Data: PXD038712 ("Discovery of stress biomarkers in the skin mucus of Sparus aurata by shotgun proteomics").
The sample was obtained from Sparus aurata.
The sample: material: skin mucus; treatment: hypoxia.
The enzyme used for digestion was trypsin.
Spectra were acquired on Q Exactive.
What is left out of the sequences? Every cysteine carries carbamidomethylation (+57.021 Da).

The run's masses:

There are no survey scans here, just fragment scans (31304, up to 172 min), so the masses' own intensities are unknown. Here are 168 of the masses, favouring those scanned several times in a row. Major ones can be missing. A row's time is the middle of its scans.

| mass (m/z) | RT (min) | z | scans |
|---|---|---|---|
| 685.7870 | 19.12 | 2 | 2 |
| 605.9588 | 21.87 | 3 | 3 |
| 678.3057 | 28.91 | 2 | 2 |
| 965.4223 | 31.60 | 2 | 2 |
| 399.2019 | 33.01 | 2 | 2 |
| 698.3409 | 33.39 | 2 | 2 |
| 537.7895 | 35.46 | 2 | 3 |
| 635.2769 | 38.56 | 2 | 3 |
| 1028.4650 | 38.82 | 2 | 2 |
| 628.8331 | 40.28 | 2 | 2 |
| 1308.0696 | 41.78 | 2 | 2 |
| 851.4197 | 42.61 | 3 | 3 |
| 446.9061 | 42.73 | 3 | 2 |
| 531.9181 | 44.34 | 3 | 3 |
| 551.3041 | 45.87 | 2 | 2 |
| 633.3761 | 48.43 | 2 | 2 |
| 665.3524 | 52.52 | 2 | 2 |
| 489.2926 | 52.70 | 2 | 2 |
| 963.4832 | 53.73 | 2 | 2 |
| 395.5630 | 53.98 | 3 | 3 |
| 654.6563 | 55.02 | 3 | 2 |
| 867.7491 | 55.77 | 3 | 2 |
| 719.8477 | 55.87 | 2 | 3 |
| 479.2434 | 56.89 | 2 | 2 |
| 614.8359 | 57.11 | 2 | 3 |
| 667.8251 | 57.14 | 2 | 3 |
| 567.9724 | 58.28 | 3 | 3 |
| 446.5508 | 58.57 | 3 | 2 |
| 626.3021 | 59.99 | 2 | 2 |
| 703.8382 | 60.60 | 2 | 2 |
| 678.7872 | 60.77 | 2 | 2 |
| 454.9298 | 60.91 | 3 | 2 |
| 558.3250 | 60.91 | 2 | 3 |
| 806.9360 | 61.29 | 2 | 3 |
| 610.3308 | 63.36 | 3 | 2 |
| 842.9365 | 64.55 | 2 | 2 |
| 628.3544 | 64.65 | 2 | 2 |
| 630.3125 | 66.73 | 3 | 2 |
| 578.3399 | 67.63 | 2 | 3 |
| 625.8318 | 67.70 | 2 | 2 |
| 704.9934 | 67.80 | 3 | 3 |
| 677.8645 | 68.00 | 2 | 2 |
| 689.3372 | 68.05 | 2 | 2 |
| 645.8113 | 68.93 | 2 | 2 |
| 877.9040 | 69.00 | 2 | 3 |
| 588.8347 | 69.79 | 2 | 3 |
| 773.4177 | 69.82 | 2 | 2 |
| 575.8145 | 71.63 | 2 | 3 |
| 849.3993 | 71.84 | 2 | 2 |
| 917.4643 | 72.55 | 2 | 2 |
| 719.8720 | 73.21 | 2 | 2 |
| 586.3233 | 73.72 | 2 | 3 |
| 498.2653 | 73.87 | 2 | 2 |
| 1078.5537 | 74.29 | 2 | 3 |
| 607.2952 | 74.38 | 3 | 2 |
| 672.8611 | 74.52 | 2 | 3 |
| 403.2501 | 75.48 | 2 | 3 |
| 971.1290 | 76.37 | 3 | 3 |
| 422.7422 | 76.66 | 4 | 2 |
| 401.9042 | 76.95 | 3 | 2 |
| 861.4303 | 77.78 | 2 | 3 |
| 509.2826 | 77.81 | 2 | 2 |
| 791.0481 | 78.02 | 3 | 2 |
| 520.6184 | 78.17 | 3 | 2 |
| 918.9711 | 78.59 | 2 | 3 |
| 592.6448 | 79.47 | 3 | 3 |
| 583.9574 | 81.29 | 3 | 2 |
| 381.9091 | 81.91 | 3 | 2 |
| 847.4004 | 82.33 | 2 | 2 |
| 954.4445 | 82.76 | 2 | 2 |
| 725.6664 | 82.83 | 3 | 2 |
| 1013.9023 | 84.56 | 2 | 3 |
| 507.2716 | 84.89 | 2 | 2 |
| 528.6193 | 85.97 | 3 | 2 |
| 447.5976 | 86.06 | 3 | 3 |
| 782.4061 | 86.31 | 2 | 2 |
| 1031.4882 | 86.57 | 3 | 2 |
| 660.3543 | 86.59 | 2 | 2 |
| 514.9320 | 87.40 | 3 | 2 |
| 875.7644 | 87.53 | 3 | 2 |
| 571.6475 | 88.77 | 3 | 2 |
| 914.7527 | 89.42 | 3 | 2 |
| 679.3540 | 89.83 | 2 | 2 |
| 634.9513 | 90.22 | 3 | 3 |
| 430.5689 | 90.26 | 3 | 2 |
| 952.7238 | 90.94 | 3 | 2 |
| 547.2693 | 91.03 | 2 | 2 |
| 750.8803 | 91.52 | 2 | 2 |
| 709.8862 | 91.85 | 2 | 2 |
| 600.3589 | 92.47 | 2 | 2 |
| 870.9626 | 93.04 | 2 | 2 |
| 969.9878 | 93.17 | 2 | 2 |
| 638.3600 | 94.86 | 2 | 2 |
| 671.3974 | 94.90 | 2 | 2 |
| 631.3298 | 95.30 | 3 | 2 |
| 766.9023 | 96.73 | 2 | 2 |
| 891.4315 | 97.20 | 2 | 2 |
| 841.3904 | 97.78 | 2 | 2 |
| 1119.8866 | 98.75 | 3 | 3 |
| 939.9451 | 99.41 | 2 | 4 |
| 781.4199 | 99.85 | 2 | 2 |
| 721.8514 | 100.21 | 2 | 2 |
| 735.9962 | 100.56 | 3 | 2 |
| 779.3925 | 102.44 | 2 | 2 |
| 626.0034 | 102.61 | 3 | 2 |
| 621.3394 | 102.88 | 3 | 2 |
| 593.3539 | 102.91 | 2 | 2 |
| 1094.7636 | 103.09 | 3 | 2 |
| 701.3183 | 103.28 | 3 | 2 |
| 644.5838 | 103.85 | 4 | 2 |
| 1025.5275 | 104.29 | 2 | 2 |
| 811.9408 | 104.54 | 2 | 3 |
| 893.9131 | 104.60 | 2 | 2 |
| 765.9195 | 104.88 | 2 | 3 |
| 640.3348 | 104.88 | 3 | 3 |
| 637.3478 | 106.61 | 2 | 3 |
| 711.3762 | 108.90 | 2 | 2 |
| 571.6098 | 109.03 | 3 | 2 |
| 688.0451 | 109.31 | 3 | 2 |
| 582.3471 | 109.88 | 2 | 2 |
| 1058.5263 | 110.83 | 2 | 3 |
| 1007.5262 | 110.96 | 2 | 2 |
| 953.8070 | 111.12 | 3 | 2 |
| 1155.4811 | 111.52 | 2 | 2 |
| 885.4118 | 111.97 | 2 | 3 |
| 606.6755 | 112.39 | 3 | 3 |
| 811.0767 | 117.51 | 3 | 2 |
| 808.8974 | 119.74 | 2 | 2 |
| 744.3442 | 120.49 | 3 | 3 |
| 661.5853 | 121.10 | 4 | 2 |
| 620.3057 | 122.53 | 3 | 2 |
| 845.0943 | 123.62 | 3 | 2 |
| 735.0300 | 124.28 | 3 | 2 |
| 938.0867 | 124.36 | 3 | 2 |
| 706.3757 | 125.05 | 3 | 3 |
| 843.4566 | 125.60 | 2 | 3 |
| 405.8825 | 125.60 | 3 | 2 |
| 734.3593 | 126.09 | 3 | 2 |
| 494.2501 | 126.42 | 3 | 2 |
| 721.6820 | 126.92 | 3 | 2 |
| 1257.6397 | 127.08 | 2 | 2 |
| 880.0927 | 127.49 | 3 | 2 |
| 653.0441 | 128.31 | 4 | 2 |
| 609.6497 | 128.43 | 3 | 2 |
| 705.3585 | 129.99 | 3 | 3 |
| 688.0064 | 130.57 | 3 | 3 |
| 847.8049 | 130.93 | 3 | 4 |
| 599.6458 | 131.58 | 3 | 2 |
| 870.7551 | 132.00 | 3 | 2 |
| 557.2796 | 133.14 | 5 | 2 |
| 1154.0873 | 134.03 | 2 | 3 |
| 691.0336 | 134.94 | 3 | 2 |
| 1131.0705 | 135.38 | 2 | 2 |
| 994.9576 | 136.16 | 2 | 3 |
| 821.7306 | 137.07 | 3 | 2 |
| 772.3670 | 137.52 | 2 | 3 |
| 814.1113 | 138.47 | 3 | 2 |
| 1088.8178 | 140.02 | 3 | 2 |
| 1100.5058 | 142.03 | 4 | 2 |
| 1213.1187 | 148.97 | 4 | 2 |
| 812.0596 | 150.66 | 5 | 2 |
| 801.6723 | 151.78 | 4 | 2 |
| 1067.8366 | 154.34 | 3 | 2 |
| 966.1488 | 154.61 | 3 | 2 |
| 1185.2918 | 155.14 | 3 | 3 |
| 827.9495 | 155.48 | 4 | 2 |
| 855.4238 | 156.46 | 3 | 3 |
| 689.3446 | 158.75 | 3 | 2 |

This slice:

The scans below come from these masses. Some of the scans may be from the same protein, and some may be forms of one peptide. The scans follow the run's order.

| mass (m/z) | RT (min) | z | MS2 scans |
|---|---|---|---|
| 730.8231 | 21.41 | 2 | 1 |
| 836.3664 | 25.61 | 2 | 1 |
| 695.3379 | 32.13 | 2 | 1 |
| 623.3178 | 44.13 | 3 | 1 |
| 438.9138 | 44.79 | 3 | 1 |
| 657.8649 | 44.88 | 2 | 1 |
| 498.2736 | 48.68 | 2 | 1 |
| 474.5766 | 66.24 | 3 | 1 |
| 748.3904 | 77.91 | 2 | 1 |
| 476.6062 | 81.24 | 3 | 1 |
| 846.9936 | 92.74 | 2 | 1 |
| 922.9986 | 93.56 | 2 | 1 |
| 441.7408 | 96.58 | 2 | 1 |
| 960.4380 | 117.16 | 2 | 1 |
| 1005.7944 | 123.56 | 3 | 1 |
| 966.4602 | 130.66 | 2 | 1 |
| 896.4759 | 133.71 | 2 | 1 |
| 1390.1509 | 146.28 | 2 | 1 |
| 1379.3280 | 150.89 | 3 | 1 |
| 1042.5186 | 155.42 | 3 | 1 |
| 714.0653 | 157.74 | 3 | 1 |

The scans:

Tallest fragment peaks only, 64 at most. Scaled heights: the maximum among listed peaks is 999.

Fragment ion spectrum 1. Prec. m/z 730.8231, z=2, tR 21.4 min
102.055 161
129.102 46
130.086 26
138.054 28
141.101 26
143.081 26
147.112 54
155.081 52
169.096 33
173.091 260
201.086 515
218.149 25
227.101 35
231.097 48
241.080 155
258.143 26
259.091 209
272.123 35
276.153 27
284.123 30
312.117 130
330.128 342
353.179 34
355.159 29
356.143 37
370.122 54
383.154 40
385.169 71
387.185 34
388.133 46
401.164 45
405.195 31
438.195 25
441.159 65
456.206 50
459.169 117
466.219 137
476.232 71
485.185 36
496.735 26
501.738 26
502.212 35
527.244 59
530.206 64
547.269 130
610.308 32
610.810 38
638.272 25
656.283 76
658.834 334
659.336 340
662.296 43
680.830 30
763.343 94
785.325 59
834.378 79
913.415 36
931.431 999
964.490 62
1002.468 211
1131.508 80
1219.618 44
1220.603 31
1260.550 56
Proposed sequence: none found

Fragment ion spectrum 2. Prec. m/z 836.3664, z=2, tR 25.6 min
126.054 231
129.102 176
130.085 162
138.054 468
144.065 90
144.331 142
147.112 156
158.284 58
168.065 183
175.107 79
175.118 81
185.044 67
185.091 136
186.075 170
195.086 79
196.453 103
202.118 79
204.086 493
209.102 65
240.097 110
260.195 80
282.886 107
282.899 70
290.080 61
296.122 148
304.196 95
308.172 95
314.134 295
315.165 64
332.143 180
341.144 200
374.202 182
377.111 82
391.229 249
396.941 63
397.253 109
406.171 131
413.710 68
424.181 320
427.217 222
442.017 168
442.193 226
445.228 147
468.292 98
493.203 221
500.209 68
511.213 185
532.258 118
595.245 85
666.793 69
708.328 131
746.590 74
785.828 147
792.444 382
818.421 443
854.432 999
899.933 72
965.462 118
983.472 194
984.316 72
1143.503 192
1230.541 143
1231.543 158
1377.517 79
Proposed sequence: [Gln->pyro-Glu]-QQTTSCEPSSDAHIK, probability 99%
Protein: Phosphatidylinositol 3-kinase regulatory subunit alpha (PIK3R1, A0A671WK11)
Interpreted peaks: y1-H2O at 129.102, y1-NH3 at 130.085, y1 at 147.112, b2 at 240.097, y2 at 260.195, EPS-H2O internal at 296.122, EPS internal at 314.134, b3 at 341.144, SCE internal at 377.111, y3 at 397.253, b4-H2O at 424.181, b4 at 442.193, y4 at 468.292, b5-H2O at 511.213, PSSDAH internal at 595.245, y8 at 854.432, y9-H2O at 965.462, y9 at 983.472, y10 at 1143.503, y11 at 1230.541, y11 M+1 at 1231.543

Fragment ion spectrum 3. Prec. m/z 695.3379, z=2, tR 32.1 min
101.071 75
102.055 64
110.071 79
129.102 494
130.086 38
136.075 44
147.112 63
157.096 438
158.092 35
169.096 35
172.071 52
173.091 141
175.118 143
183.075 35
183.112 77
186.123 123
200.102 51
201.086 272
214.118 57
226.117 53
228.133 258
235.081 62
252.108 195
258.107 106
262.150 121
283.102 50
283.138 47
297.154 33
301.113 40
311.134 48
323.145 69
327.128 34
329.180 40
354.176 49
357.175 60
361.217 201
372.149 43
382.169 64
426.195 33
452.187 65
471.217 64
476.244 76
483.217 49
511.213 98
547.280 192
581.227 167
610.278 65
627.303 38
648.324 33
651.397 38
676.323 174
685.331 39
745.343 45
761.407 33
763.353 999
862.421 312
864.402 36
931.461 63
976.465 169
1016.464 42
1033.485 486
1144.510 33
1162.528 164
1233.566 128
Proposed sequence: GVAEGNVSEADVSR, probability 90%
Protein: Ubiquinol-cytochrome c reductase core protein 2a (LOC115576375, A0A671XZB4)
Interpreted peaks: imm. E at 102.055, a2 at 129.102, b2 at 157.096, y1-NH3 at 158.092, GN internal at 172.071, AE-CO internal at 173.091, y1 at 175.118, AE-H2O internal at 183.075, NV-CO internal at 186.123, AE internal at 201.086, NV internal at 214.118, b3 at 228.133, AEG internal at 258.107, y2 at 262.150, EGN-H2O internal at 283.102, EGN internal at 301.113, a4 at 329.180, b4 at 357.175, y3 at 361.217, AEGN internal at 372.149, y4 at 476.244, b6-NH3 at 511.213, y5 at 547.280, b7-NH3 at 610.278, b7 at 627.303, y6 at 676.323, y7-H2O at 745.343, y7 at 763.353, y8 at 862.421, y9 at 976.465, y10-NH3 at 1016.464, y10 at 1033.485, y11-H2O at 1144.510, y11 at 1162.528, y12 at 1233.566

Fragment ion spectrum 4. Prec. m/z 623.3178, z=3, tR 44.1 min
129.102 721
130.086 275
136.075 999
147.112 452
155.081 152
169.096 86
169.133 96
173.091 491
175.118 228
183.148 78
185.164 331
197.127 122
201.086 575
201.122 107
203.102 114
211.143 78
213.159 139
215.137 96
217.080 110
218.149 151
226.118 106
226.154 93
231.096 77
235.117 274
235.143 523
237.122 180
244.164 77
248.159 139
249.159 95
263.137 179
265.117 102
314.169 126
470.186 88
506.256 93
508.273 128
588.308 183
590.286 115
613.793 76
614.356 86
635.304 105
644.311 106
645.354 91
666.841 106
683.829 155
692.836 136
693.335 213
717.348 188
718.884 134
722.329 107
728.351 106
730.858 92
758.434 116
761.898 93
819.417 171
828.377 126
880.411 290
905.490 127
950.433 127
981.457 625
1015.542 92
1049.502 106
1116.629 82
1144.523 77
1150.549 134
Proposed sequence: AEIVAPHTVEVTDTNGSK, probability 99%
Protein: Thioredoxin reductase 1, cytoplasmic (TXNRD1, A0A671WLF3)
Interpreted peaks: y1-H2O at 129.102, y1-NH3 at 130.086, y1 at 147.112, a2 at 173.091, b2 at 201.086, b3 at 314.169, y5 at 506.256, y12-H2O^2+ at 635.304, y12^2+ at 644.311, y13-H2O^2+ at 683.829, y13^2+ at 692.836, y13^2+ M+1 at 693.335, y7 at 722.329, y14^2+ at 728.351, y9 at 950.433, y10 at 1049.502, y11 at 1150.549

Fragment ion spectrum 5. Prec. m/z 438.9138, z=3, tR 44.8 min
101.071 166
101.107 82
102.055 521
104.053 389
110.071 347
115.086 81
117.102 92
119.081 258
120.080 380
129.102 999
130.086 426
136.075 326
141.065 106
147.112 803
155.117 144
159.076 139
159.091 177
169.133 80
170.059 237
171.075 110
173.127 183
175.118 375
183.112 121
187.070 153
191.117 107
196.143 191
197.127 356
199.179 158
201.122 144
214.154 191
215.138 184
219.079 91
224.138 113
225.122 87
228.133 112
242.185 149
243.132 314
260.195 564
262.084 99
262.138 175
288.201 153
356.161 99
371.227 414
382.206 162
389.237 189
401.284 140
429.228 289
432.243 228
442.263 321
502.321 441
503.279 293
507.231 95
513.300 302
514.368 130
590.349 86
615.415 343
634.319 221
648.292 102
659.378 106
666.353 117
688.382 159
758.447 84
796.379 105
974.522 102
Proposed sequence: KLEAANGELELK, probability 99%
Protein: Keratin, type I cytoskeletal 13-like (LOC115575999, A0A671WD04) (or a close relative)
Interpreted peaks: a1 at 101.107, imm. E at 102.055, y1-H2O at 129.102, y1-NH3 at 130.086, y1 at 147.112, b2 at 242.185, y2 at 260.195, b3 at 371.227, y3 at 389.237, b4 at 442.263, y4 at 502.321, b5 at 513.300, b7-H2O at 666.353, y6 at 688.382, b8-NH3 at 796.379

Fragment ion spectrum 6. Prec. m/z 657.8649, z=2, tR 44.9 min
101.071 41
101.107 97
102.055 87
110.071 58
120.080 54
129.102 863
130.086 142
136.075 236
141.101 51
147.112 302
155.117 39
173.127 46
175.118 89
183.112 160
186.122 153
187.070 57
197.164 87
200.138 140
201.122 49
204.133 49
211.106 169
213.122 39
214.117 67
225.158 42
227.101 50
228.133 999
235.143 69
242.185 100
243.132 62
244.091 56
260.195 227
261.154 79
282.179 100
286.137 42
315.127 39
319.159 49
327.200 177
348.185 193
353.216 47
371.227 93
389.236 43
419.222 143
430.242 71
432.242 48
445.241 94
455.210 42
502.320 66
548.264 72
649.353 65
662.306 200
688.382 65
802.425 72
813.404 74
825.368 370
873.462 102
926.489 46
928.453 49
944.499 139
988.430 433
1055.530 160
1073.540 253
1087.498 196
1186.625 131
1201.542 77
The same neutral mass as scan 5, at another charge and at about the same time. The peaks in common include that scan's b2, b3, y1, y2, y3, y4 and y6.
Proposed sequence: KLEAANGELELK, probability 99%
Protein: Keratin, type I cytoskeletal 13-like (LOC115575999, A0A671WD04) (or a close relative)
Interpreted peaks: a1 at 101.107, imm. E at 102.055, y1-H2O at 129.102, y1-NH3 at 130.086, y1 at 147.112, b2-NH3 at 225.158, b2 at 242.185, y2 at 260.195, b3-H2O at 353.216, b3 at 371.227, y3 at 389.236, y4 at 502.320, parent-NH3^2+ at 649.353, y6 at 688.382, y7 at 802.425, b8 at 813.404, y8 at 873.462, b9 at 926.489, y9 at 944.499, b10 at 1055.530, y10 at 1073.540, y11 at 1186.625
Likely also present: INVYYNEASGGK (2+, m/z 657.82): y2 at 204.133, b2 at 228.133, y3 at 261.154, b3 at 327.200, y4 at 348.185, y5 at 419.222, y6 at 548.264, y7 at 662.306, y8 at 825.368, y9 at 988.430, y10 at 1087.498, y11 at 1201.542

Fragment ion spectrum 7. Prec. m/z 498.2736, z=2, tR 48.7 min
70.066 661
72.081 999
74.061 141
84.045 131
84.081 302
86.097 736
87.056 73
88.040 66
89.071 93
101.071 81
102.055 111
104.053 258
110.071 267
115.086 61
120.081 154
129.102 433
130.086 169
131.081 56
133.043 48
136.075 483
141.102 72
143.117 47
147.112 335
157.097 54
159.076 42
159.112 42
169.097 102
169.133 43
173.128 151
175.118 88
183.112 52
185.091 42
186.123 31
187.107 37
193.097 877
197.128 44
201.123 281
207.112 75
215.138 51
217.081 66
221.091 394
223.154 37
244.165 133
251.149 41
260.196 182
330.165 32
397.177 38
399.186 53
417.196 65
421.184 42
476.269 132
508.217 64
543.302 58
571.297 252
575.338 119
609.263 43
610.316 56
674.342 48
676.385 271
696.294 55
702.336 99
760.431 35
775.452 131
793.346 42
Proposed sequence: GYVTVSEIK, probability 99%
Protein: Vacuolar-sorting protein SNF8 (SNF8, A0A671WU69)
Interpreted peaks: imm. V at 72.081, imm. T at 74.061, imm. E-H2O at 84.045, imm. K-NH3 at 84.081, imm. L/I at 86.097, imm. E at 102.055, y1-H2O at 129.102, y1-NH3 at 130.086, imm. Y at 136.075, y1 at 147.112, VS-CO internal at 159.112, VS-H2O internal at 169.097, VT-CO internal at 173.128, VT-H2O internal at 183.112, VS internal at 187.107, a2 at 193.097, VT internal at 201.123, SE internal at 217.081, b2 at 221.091, y2 at 260.196, SEI internal at 330.165, TVSE internal at 417.196, y4 at 476.269, y5 at 575.338, y6 at 676.385, y7 at 775.452

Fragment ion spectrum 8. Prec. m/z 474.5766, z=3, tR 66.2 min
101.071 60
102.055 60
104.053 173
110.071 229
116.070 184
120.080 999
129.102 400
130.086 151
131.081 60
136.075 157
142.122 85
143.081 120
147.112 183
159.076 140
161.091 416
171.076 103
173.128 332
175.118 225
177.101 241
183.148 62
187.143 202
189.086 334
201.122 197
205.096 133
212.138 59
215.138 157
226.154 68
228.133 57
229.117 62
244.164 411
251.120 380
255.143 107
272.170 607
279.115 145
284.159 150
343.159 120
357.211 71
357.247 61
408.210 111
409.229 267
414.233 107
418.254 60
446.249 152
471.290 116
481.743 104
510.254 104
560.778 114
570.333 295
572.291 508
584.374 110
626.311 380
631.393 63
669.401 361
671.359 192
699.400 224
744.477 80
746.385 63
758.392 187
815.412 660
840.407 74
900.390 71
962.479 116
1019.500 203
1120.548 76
Proposed sequence: TSITGFGSVYHPR, probability 99%
Protein: Spermatogenesis-associated serine-rich protein 2-like (spats2, A0A671U430)
Interpreted peaks: imm. H at 110.071, imm. F at 120.080, TG-CO internal at 131.081, imm. Y at 136.075, TG internal at 159.076, a2 at 161.091, b2-H2O at 171.076, SI-CO internal at 173.128, y1 at 175.118, GF-CO internal at 177.101, IT-CO internal at 187.143, b2 at 189.086, SI internal at 201.122, GF internal at 205.096, IT internal at 215.138, y2-NH3 at 255.143, y2 at 272.170, b3-H2O at 284.159, y7^2+ at 408.210, y3 at 409.229, y8^2+ at 481.743, y9^2+ at 510.254, y10^2+ at 560.778, y4 at 572.291, y5 at 671.359, y6 at 758.392, y7 at 815.412, y8 at 962.479, y9 at 1019.500, y10 at 1120.548
Likely also present: KVEGPDVDINLPK (3+, m/z 475.26): y1 at 147.112, y2 at 244.164, b3 at 357.211, y3 at 357.247, b4 at 414.233, y4 at 471.290, y5 at 584.374, b6 at 626.311, y6 at 699.400, b8 at 840.407

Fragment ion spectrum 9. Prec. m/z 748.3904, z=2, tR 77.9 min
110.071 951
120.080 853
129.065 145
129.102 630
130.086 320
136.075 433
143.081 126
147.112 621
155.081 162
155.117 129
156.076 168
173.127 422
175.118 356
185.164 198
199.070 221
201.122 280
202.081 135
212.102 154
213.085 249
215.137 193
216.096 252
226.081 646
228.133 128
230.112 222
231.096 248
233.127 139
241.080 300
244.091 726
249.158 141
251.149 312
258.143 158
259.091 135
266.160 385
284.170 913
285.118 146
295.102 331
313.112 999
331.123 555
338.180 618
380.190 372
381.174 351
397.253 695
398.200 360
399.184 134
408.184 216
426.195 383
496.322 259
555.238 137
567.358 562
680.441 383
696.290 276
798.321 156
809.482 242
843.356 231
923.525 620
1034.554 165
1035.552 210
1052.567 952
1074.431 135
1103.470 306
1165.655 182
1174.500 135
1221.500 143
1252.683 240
Proposed sequence: ENSIENEIAVLHK, probability 99%
Protein: Calcium/calmodulin dependent protein kinase I (CAMK1, A0A671W058)
Interpreted peaks: imm. H at 110.071, y1-H2O at 129.102, y1-NH3 at 130.086, y1 at 147.112, SI-CO internal at 173.127, SI internal at 201.122, NS internal at 202.081, a2 at 216.096, b2-H2O at 226.081, b2 at 244.091, LH internal at 251.149, y2-H2O at 266.160, y2 at 284.170, b3-H2O at 313.112, b3 at 331.123, y3 at 397.253, b4-H2O at 426.195, y4 at 496.322, b5-H2O at 555.238, y5 at 567.358, y6 at 680.441, b7-H2O at 798.321, y7 at 809.482, y8 at 923.525, y9-H2O at 1034.554, y9-H2O M+1 at 1035.552, y9 at 1052.567, y10 at 1165.655, y11 at 1252.683

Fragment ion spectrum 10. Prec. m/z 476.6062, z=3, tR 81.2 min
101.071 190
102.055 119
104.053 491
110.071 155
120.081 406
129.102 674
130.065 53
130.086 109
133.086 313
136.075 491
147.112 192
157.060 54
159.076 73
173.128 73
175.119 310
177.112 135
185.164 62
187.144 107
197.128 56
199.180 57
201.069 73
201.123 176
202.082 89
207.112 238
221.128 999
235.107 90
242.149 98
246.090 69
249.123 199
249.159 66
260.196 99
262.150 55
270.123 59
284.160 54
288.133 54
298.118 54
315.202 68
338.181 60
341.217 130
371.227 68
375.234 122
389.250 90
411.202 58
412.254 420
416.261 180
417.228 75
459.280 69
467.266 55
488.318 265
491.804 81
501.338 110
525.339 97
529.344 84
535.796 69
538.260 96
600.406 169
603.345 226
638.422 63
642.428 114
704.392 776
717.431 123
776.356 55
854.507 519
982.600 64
Proposed sequence: MNSIKPDLIQLR, probability 85% / MNSLKPDLIQLR, probability 15%
I/L variants: identical fragment masses.
Protein: Phosphatidylinositol 3-kinase regulatory subunit alpha (PIK3R1, A0A671WK11)
Interpreted peaks (first sequence): imm. Q at 101.071, imm. M at 104.053, y1 at 175.119, b2 at 246.090, y3 at 416.261, y8^2+ at 491.804, y4 at 529.344, y5 at 642.428, y7 at 854.507, y8 at 982.600

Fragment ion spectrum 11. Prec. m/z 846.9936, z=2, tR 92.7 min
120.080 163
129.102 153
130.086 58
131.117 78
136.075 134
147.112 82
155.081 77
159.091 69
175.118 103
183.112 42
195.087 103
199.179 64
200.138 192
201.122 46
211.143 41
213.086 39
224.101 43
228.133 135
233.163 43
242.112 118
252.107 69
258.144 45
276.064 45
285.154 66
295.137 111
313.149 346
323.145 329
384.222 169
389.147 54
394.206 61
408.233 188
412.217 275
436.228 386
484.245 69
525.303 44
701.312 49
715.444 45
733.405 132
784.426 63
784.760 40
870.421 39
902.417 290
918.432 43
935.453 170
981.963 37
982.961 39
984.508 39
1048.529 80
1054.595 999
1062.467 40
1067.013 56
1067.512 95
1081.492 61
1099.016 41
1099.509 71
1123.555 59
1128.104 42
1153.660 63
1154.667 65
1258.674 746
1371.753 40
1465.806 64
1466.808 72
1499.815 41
Proposed sequence: LLPGSAVPNQGTGIVIR isolated at M+1, probability 65%
Protein: Vacuolar protein sorting-associated protein 51 homolog (VPS51, A0A671U452), if the peptide is right
Interpreted peaks: y1 at 175.118, a2 at 199.179, y7 at 715.444, y15^2+ at 733.405, y10 at 1054.595, y11 at 1153.660, y11 M+1 at 1154.667, y15 at 1465.806, y15 M+1 at 1466.808

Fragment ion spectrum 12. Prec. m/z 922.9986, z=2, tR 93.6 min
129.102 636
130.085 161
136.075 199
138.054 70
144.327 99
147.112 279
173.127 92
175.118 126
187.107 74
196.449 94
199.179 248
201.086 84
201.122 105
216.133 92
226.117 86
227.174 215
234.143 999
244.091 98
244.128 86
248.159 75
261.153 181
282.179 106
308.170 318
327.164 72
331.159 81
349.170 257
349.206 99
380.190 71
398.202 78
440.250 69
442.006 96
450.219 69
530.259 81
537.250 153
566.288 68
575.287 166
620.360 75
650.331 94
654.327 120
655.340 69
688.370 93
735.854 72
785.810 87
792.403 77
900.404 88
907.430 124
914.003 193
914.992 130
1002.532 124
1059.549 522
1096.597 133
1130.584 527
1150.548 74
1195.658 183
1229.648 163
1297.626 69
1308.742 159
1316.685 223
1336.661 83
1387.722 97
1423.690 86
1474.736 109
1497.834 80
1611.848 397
Proposed sequence: LSVASASVAGGGSLLGGAASGR, probability 99%
Protein: Vacuolar protein sorting-associated protein 51 homolog (VPS51, A0A671U452)
Interpreted peaks: a2 at 173.127, y1 at 175.118, b2 at 201.122, b3-H2O at 282.179, b5-H2O at 440.250, y7 at 575.287, y16-NH3^2+ at 650.331, y8 at 688.370, y12 at 1002.532, y13 at 1059.549, y14 at 1130.584, y15 at 1229.648, y16 at 1316.685, y17 at 1387.722

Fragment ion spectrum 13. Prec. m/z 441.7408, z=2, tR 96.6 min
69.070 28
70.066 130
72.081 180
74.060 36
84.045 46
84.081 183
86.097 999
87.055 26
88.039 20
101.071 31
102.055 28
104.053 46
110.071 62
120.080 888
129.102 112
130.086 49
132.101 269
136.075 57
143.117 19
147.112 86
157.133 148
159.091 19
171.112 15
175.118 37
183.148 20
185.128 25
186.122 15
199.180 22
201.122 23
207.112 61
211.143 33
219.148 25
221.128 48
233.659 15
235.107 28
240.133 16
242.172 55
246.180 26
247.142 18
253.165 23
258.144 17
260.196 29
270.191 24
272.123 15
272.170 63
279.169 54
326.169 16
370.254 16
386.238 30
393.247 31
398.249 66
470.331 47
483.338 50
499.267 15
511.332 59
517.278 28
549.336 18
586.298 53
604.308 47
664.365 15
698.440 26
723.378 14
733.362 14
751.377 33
Proposed sequence: KGTVMSFL, probability 99%
Protein: D-dopachrome decarboxylase (ddt, A0A671V1Z6)
Interpreted peaks: imm. V at 72.081, imm. T at 74.060, imm. K-NH3 at 84.081, imm. L/I at 86.097, imm. M at 104.053, imm. F at 120.080, y1 at 132.101, b2 at 186.122, TV internal at 201.122, SF-CO internal at 207.112, SF internal at 235.107, GTV-H2O internal at 240.133, GTV internal at 258.144, y2 at 279.169, b4 at 386.238, b5-H2O at 499.267, b5 at 517.278, b6-H2O at 586.298, b6 at 604.308, a7 at 723.378, b7-H2O at 733.362, b7 at 751.377

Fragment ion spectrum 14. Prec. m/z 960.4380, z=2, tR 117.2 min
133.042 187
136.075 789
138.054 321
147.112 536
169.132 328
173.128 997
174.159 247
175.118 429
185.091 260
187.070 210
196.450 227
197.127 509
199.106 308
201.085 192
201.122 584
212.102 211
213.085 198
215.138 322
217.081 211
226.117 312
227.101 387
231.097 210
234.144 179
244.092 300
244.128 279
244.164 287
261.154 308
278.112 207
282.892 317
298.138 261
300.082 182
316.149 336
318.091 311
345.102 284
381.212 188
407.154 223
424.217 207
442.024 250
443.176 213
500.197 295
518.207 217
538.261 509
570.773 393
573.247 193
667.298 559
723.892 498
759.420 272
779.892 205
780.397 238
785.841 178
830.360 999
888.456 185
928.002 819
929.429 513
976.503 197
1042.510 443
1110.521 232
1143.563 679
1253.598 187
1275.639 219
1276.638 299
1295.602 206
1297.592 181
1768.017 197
Proposed sequence: SLDSDMQTLVYENYNK, probability 99%
Protein: Vacuolar protein sorting-associated protein 51 homolog (VPS51, A0A671U452)
Interpreted peaks: imm. Y at 136.075, y1 at 147.112, a2 at 173.128, TL-H2O internal at 197.127, b2 at 201.122, TL internal at 215.138, EN internal at 244.092, y2-NH3 at 244.128, y2 at 261.154, NY internal at 278.112, b3-H2O at 298.138, DSD-H2O internal at 300.082, b3 at 316.149, DSD internal at 318.091, YEN internal at 407.154, y3 at 424.217, b5-H2O at 500.197, b5 at 518.207, y4 at 538.261, y5 at 667.298, y6 at 830.360, y7 at 929.429, y8 at 1042.510, y9 at 1143.563, y10-H2O at 1253.598

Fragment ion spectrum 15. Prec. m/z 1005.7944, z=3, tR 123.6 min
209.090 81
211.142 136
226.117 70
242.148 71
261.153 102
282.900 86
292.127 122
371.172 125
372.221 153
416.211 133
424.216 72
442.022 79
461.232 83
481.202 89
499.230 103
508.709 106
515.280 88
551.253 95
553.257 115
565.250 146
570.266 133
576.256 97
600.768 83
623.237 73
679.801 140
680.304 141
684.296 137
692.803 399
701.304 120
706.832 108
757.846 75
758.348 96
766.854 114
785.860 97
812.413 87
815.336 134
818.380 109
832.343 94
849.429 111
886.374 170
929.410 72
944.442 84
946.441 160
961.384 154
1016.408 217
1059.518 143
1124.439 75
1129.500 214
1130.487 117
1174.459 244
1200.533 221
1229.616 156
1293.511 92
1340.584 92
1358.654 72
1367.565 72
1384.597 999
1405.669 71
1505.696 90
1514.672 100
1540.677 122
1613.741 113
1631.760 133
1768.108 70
Proposed sequence: EPGDNQQHQLAGTVGVPICQAMMEYNK, probability 90%
Protein: Tetratricopeptide repeat protein 38 (TTC38, A0A671YTU2)
Interpreted peaks: b2-H2O at 209.090, PI internal at 211.142, QL internal at 242.148, y2 at 261.153, PIC internal at 371.172, y3 at 424.216, PICQ internal at 499.230, b9-H2O^2+ at 508.709, y4 at 553.257, b10-H2O^2+ at 565.250, PICQA internal at 570.266, b11-H2O^2+ at 600.768, b6-H2O at 623.237, b13-H2O^2+ at 679.801, b13-H2O^2+ M+1 at 680.304, y5 at 684.296, y11^2+ at 692.803, PICQAM internal at 701.304, b15-H2O^2+ at 757.846, b15-H2O^2+ M+1 at 758.348, b15^2+ at 766.854, y6 at 815.336, y7 at 886.374, b9-H2O at 1016.408, b10-H2O at 1129.500, y9 at 1174.459, b11-H2O at 1200.533, y11-NH3 at 1367.565, y11 at 1384.597, b15-H2O at 1514.672, y13 at 1540.677, b16-H2O at 1613.741, b16 at 1631.760

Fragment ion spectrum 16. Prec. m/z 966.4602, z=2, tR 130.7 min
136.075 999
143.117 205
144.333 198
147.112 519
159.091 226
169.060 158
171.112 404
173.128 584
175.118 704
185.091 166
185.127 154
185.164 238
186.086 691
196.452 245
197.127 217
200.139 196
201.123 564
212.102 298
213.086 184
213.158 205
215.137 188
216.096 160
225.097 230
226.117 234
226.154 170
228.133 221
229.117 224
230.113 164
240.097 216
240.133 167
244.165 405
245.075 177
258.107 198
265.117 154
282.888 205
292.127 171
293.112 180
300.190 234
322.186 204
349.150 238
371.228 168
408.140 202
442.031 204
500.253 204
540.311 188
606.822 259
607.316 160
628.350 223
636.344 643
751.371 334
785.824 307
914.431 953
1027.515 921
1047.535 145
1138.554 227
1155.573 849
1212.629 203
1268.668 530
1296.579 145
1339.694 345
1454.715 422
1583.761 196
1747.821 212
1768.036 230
Proposed sequence: GQYEDALQIYDSQVFR, probability 99%
Protein: Tetratricopeptide repeat protein 38 (TTC38, A0A671YTU2)
Interpreted peaks: imm. Y at 136.075, b2-NH3 at 169.060, y1 at 175.118, AL internal at 185.127, b2 at 186.086, QV-CO internal at 200.139, SQ internal at 216.096, QV internal at 228.133, ED internal at 245.075, YE-CO internal at 265.117, QY internal at 292.127, YE internal at 293.112, y2 at 322.186, b3 at 349.150, YED internal at 408.140, y5 at 636.344, y6 at 751.371, y7 at 914.431, y8 at 1027.515, y9-NH3 at 1138.554, y9 at 1155.573, y10 at 1268.668, b11 at 1296.579, y11 at 1339.694, y12 at 1454.715, y13 at 1583.761

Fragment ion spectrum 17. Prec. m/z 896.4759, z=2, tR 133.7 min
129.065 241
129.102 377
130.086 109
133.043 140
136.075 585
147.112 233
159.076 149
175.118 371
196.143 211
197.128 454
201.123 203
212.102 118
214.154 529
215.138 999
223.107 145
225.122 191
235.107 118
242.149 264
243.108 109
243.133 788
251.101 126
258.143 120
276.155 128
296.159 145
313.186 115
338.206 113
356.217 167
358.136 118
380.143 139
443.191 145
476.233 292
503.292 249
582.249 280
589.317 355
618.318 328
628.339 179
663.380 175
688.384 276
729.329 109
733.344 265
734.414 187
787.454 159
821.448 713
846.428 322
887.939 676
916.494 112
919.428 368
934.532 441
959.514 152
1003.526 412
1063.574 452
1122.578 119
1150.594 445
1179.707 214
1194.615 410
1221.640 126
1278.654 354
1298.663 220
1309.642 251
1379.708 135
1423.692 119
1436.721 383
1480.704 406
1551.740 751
Proposed sequence: EILGTGAFSEVVLAEEK, probability 99%
Protein: Calcium/calmodulin dependent protein kinase I (CAMK1, A0A671W058)
Interpreted peaks: y1-H2O at 129.102, y1-NH3 at 130.086, y1 at 147.112, a2 at 215.138, b2-H2O at 225.122, b2 at 243.133, y2-H2O at 258.143, y2 at 276.155, b3-H2O at 338.206, b3 at 356.217, y4 at 476.233, y5 at 589.317, y6 at 688.384, y7 at 787.454, y8 at 916.494, y9 at 1003.526, y10 at 1150.594, y11 at 1221.640, y12 at 1278.654, y13 at 1379.708, y14 at 1436.721
Likely also present: QIAGNDMEISAFELVR (2+, m/z 896.95): y1 at 175.118, b2 at 242.149, b3 at 313.186, y5 at 663.380, y6 at 734.414, y7 at 821.448, y8 at 934.532, y9 at 1063.574, y10 at 1194.615, y11 at 1309.642, y12 at 1423.692, y13 at 1480.704, y14 at 1551.740

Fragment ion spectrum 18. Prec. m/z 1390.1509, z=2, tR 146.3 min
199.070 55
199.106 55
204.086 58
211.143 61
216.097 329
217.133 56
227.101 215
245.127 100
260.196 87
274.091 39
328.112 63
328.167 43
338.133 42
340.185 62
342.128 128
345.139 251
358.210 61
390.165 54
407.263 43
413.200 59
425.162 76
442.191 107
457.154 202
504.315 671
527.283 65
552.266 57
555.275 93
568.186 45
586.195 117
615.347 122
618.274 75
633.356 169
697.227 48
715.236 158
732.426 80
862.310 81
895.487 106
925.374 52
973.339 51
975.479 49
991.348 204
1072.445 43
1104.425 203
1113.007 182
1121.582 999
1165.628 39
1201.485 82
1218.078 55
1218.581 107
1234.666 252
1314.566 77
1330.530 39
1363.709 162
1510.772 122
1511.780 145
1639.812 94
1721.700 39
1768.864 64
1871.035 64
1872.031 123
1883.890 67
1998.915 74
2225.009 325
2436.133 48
Proposed sequence: SQEPLPEDDEEFELPEYVEPFLK, probability 99%
Protein: Pre-mRNA-processing-splicing factor 8 (PRPF8, A0A671XKY5)
Interpreted peaks: b2-NH3 at 199.070, EP-CO internal at 199.106, PL internal at 211.143, b2 at 216.097, PF-CO internal at 217.133, EP internal at 227.101, PF internal at 245.127, y2 at 260.196, b3-NH3 at 328.112, EPL internal at 340.185, PED internal at 342.128, b3 at 345.139, PFL internal at 358.210, PEY internal at 390.165, y3 at 407.263, b4-NH3 at 425.162, b4 at 442.191, PEDD internal at 457.154, y4 at 504.315, a5 at 527.283, PLPED internal at 552.266, b5 at 555.275, PEDDE internal at 586.195, y5-H2O at 615.347, PEYVE internal at 618.274, y5 at 633.356, PEDDEE internal at 715.236, y6 at 732.426, y7 at 895.487, y18^2+ at 1113.007, y9 at 1121.582, y20^2+ at 1218.078, y20^2+ M+1 at 1218.581, y10 at 1234.666, y11 at 1363.709, y12 at 1510.772, y12 M+1 at 1511.780, y13 at 1639.812, y14 at 1768.864, y15 at 1883.890, y16 at 1998.915, y18 at 2225.009

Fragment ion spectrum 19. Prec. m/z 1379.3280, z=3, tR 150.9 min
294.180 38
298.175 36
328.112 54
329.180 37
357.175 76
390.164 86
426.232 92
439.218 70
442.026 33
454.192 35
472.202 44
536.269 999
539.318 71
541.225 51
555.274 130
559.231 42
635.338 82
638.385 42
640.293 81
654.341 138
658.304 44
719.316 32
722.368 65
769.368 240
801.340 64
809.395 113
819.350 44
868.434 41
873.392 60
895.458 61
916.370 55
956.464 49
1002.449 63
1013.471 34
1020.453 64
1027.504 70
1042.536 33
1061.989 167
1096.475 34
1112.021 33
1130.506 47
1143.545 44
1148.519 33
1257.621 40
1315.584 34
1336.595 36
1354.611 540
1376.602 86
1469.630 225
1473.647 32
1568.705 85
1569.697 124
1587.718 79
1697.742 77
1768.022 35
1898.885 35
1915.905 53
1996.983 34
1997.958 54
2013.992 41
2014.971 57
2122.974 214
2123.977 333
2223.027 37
Proposed sequence: DLQDSVNTFGANNPLTNLVPSLQEVDPDDAFSSVPYEK, probability 99%
Protein: Leukotriene A(4) hydrolase (LTA4H, A0A671UFN3)
Interpreted peaks: PSL internal at 298.175, DPD internal at 328.112, a3 at 329.180, b3 at 357.175, PYE internal at 390.164, NPLT internal at 426.232, y3 at 439.218, b4-H2O at 454.192, b4 at 472.202, y4 at 536.269, PLTNL internal at 539.318, b5-H2O at 541.225, PSLQE internal at 555.274, b5 at 559.231, y5 at 635.338, PLTNLV internal at 638.385, b6-H2O at 640.293, PSLQEV internal at 654.341, b6 at 658.304, y6 at 722.368, y7 at 809.395, b8 at 873.392, y8 at 956.464, b9-H2O at 1002.449, y18^2+ at 1013.471, b9 at 1020.453, y9 at 1027.504, y19^2+ at 1061.989, b11-H2O at 1130.506, b11 at 1148.519, y12-H2O at 1336.595, y12 at 1354.611, b13 at 1376.602, y13 at 1469.630, b14 at 1473.647, y14 at 1568.705, b15-NH3 at 1569.697, y15 at 1697.742, b19 at 2013.992, y19 at 2122.974, y19 M+1 at 2123.977

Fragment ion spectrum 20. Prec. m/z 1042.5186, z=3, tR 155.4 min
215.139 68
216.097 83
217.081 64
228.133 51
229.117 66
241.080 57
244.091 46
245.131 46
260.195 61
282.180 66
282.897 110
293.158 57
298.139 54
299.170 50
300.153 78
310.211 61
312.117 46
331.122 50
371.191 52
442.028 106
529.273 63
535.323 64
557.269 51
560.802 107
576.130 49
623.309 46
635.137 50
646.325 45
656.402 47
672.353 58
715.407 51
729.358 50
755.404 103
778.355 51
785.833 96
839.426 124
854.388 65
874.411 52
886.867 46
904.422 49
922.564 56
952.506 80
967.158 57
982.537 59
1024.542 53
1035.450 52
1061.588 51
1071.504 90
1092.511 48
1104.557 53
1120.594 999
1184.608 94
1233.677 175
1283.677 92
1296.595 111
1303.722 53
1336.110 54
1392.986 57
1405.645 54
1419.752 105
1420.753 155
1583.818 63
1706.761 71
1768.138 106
Proposed sequence: EGLAWLDSQAAGESQYWLPALFSELTSR, probability 90%
Protein: Vacuolar-sorting protein SNF8 (SNF8, A0A671WU69)
Interpreted peaks: LPA internal at 282.180, b3 at 300.153, DSQ internal at 331.122, b4 at 371.191, a5 at 529.273, b5 at 557.269, y10^2+ at 560.802, y7 at 839.426, y8 at 952.506, b10 at 1071.504, y10 at 1120.594, y11 at 1233.677, y12 at 1419.752, y12 M+1 at 1420.753, b16 at 1706.761

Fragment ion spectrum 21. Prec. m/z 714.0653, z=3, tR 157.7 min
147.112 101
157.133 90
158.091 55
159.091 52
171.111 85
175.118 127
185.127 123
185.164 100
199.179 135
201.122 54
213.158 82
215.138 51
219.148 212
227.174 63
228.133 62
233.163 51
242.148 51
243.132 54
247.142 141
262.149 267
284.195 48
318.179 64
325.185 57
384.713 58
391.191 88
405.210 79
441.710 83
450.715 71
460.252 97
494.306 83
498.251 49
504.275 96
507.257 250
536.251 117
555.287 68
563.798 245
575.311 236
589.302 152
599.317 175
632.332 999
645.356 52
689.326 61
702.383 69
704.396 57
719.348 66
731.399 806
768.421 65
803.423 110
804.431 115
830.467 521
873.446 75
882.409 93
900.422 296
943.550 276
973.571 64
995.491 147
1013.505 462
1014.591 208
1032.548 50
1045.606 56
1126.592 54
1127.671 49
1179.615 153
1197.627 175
Proposed sequence: QPVPMPSYLIAIVVGALESR, probability 99%
Protein: Leukotriene A(4) hydrolase (LTA4H, A0A671UFN3)
Interpreted peaks: IA-CO internal at 157.133, y1-NH3 at 158.091, y1 at 175.118, IA internal at 185.127, IV-CO internal at 185.164, LI-CO internal at 199.179, IV internal at 213.158, LE-CO internal at 215.138, LI internal at 227.174, VGA internal at 228.133, GAL internal at 242.148, LE internal at 243.132, y2 at 262.149, AIV internal at 284.195, b3 at 325.185, y3 at 391.191, b4-NH3 at 405.210, y4 at 504.275, b5-NH3 at 536.251, y5 at 575.311, y6 at 632.332, PSYLIA internal at 645.356, PMPSYL internal at 689.326, b7-H2O at 719.348, y7 at 731.399, y8 at 830.467, b8-H2O at 882.409, b8 at 900.422, y9 at 943.550, b9-H2O at 995.491, b9 at 1013.505, y10 at 1014.591, b10 at 1126.592, y11 at 1127.671, b11-H2O at 1179.615, b11 at 1197.627

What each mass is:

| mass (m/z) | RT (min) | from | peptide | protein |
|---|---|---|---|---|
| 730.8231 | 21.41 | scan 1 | no label | - |
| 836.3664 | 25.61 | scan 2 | [Gln->pyro-Glu]-QQTTSCEPSSDAHIK | PIK3R1 |
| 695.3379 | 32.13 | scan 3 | GVAEGNVSEADVSR | Ubiquinol-cytochrome c reductase core protein 2a (A0A671XZB4) |
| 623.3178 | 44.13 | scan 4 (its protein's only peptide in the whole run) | AEIVAPHTVEVTDTNGSK | TXNRD1 (rests on one peptide) |
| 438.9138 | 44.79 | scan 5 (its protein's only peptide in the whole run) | KLEAANGELELK | Keratin, type I cytoskeletal 13-like (A0A671WD04) (or a close relative) (rests on one peptide) |
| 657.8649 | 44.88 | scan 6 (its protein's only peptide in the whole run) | KLEAANGELELK | Keratin, type I cytoskeletal 13-like (A0A671WD04) (or a close relative) (rests on one peptide) |
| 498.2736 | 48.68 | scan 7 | GYVTVSEIK | SNF8 |
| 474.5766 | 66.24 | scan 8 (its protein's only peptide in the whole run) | TSITGFGSVYHPR | spats2 (rests on one peptide) |
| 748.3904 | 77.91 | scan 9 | ENSIENEIAVLHK | CAMK1 |
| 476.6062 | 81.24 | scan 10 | MNSIKPDLIQLR | PIK3R1 |
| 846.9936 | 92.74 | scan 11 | LLPGSAVPNQGTGIVIR isolated at M+1 (uncertain) | VPS51, if the peptide is right |
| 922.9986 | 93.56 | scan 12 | LSVASASVAGGGSLLGGAASGR | VPS51 |
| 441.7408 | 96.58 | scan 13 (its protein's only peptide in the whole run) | KGTVMSFL | ddt (rests on one peptide) |
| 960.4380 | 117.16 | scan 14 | SLDSDMQTLVYENYNK | VPS51 |
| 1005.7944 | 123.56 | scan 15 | EPGDNQQHQLAGTVGVPICQAMMEYNK | TTC38 |
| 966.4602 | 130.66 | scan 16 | GQYEDALQIYDSQVFR | TTC38 |
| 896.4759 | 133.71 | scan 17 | EILGTGAFSEVVLAEEK | CAMK1 |
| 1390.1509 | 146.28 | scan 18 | SQEPLPEDDEEFELPEYVEPFLK | PRPF8 |
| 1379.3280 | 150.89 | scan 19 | DLQDSVNTFGANNPLTNLVPSLQEVDPDDAFSSVPYEK | LTA4H |
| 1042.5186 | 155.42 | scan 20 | EGLAWLDSQAAGESQYWLPALFSELTSR | SNF8 |
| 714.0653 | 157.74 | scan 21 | QPVPMPSYLIAIVVGALESR | LTA4H |

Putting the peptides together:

- Scans 2 and 10: 2 peptides of Phosphatidylinositol 3-kinase regulatory subunit alpha (PIK3R1, A0A671WK11). These scans cover residues 285-299 and 574-585 of its 737 residues.
- Scans 7 and 20: 2 peptides of Vacuolar-sorting protein SNF8 (SNF8, A0A671WU69). These scans cover residues 191-199 and 219-246 of its 258 residues.
- Scans 9 and 17: 2 peptides of Calcium/calmodulin dependent protein kinase I (CAMK1, A0A671W058). These scans cover residues 38-54 and 74-86 of its 389 residues.
- Scans 12 and 14: 2 peptides of Vacuolar protein sorting-associated protein 51 homolog (VPS51, A0A671U452). These scans cover residues 87-102 and 469-490 of its 836 residues. Scan 11 may belong here too.
- Scans 15 and 16: 2 peptides of Tetratricopeptide repeat protein 38 (TTC38, A0A671YTU2). These scans cover residues 268-283 and 364-390 of its 469 residues.
- Scans 19 and 21: 2 peptides of Leukotriene A(4) hydrolase (LTA4H, A0A671UFN3). These scans cover residues 191-210 and 346-383 of its 615 residues.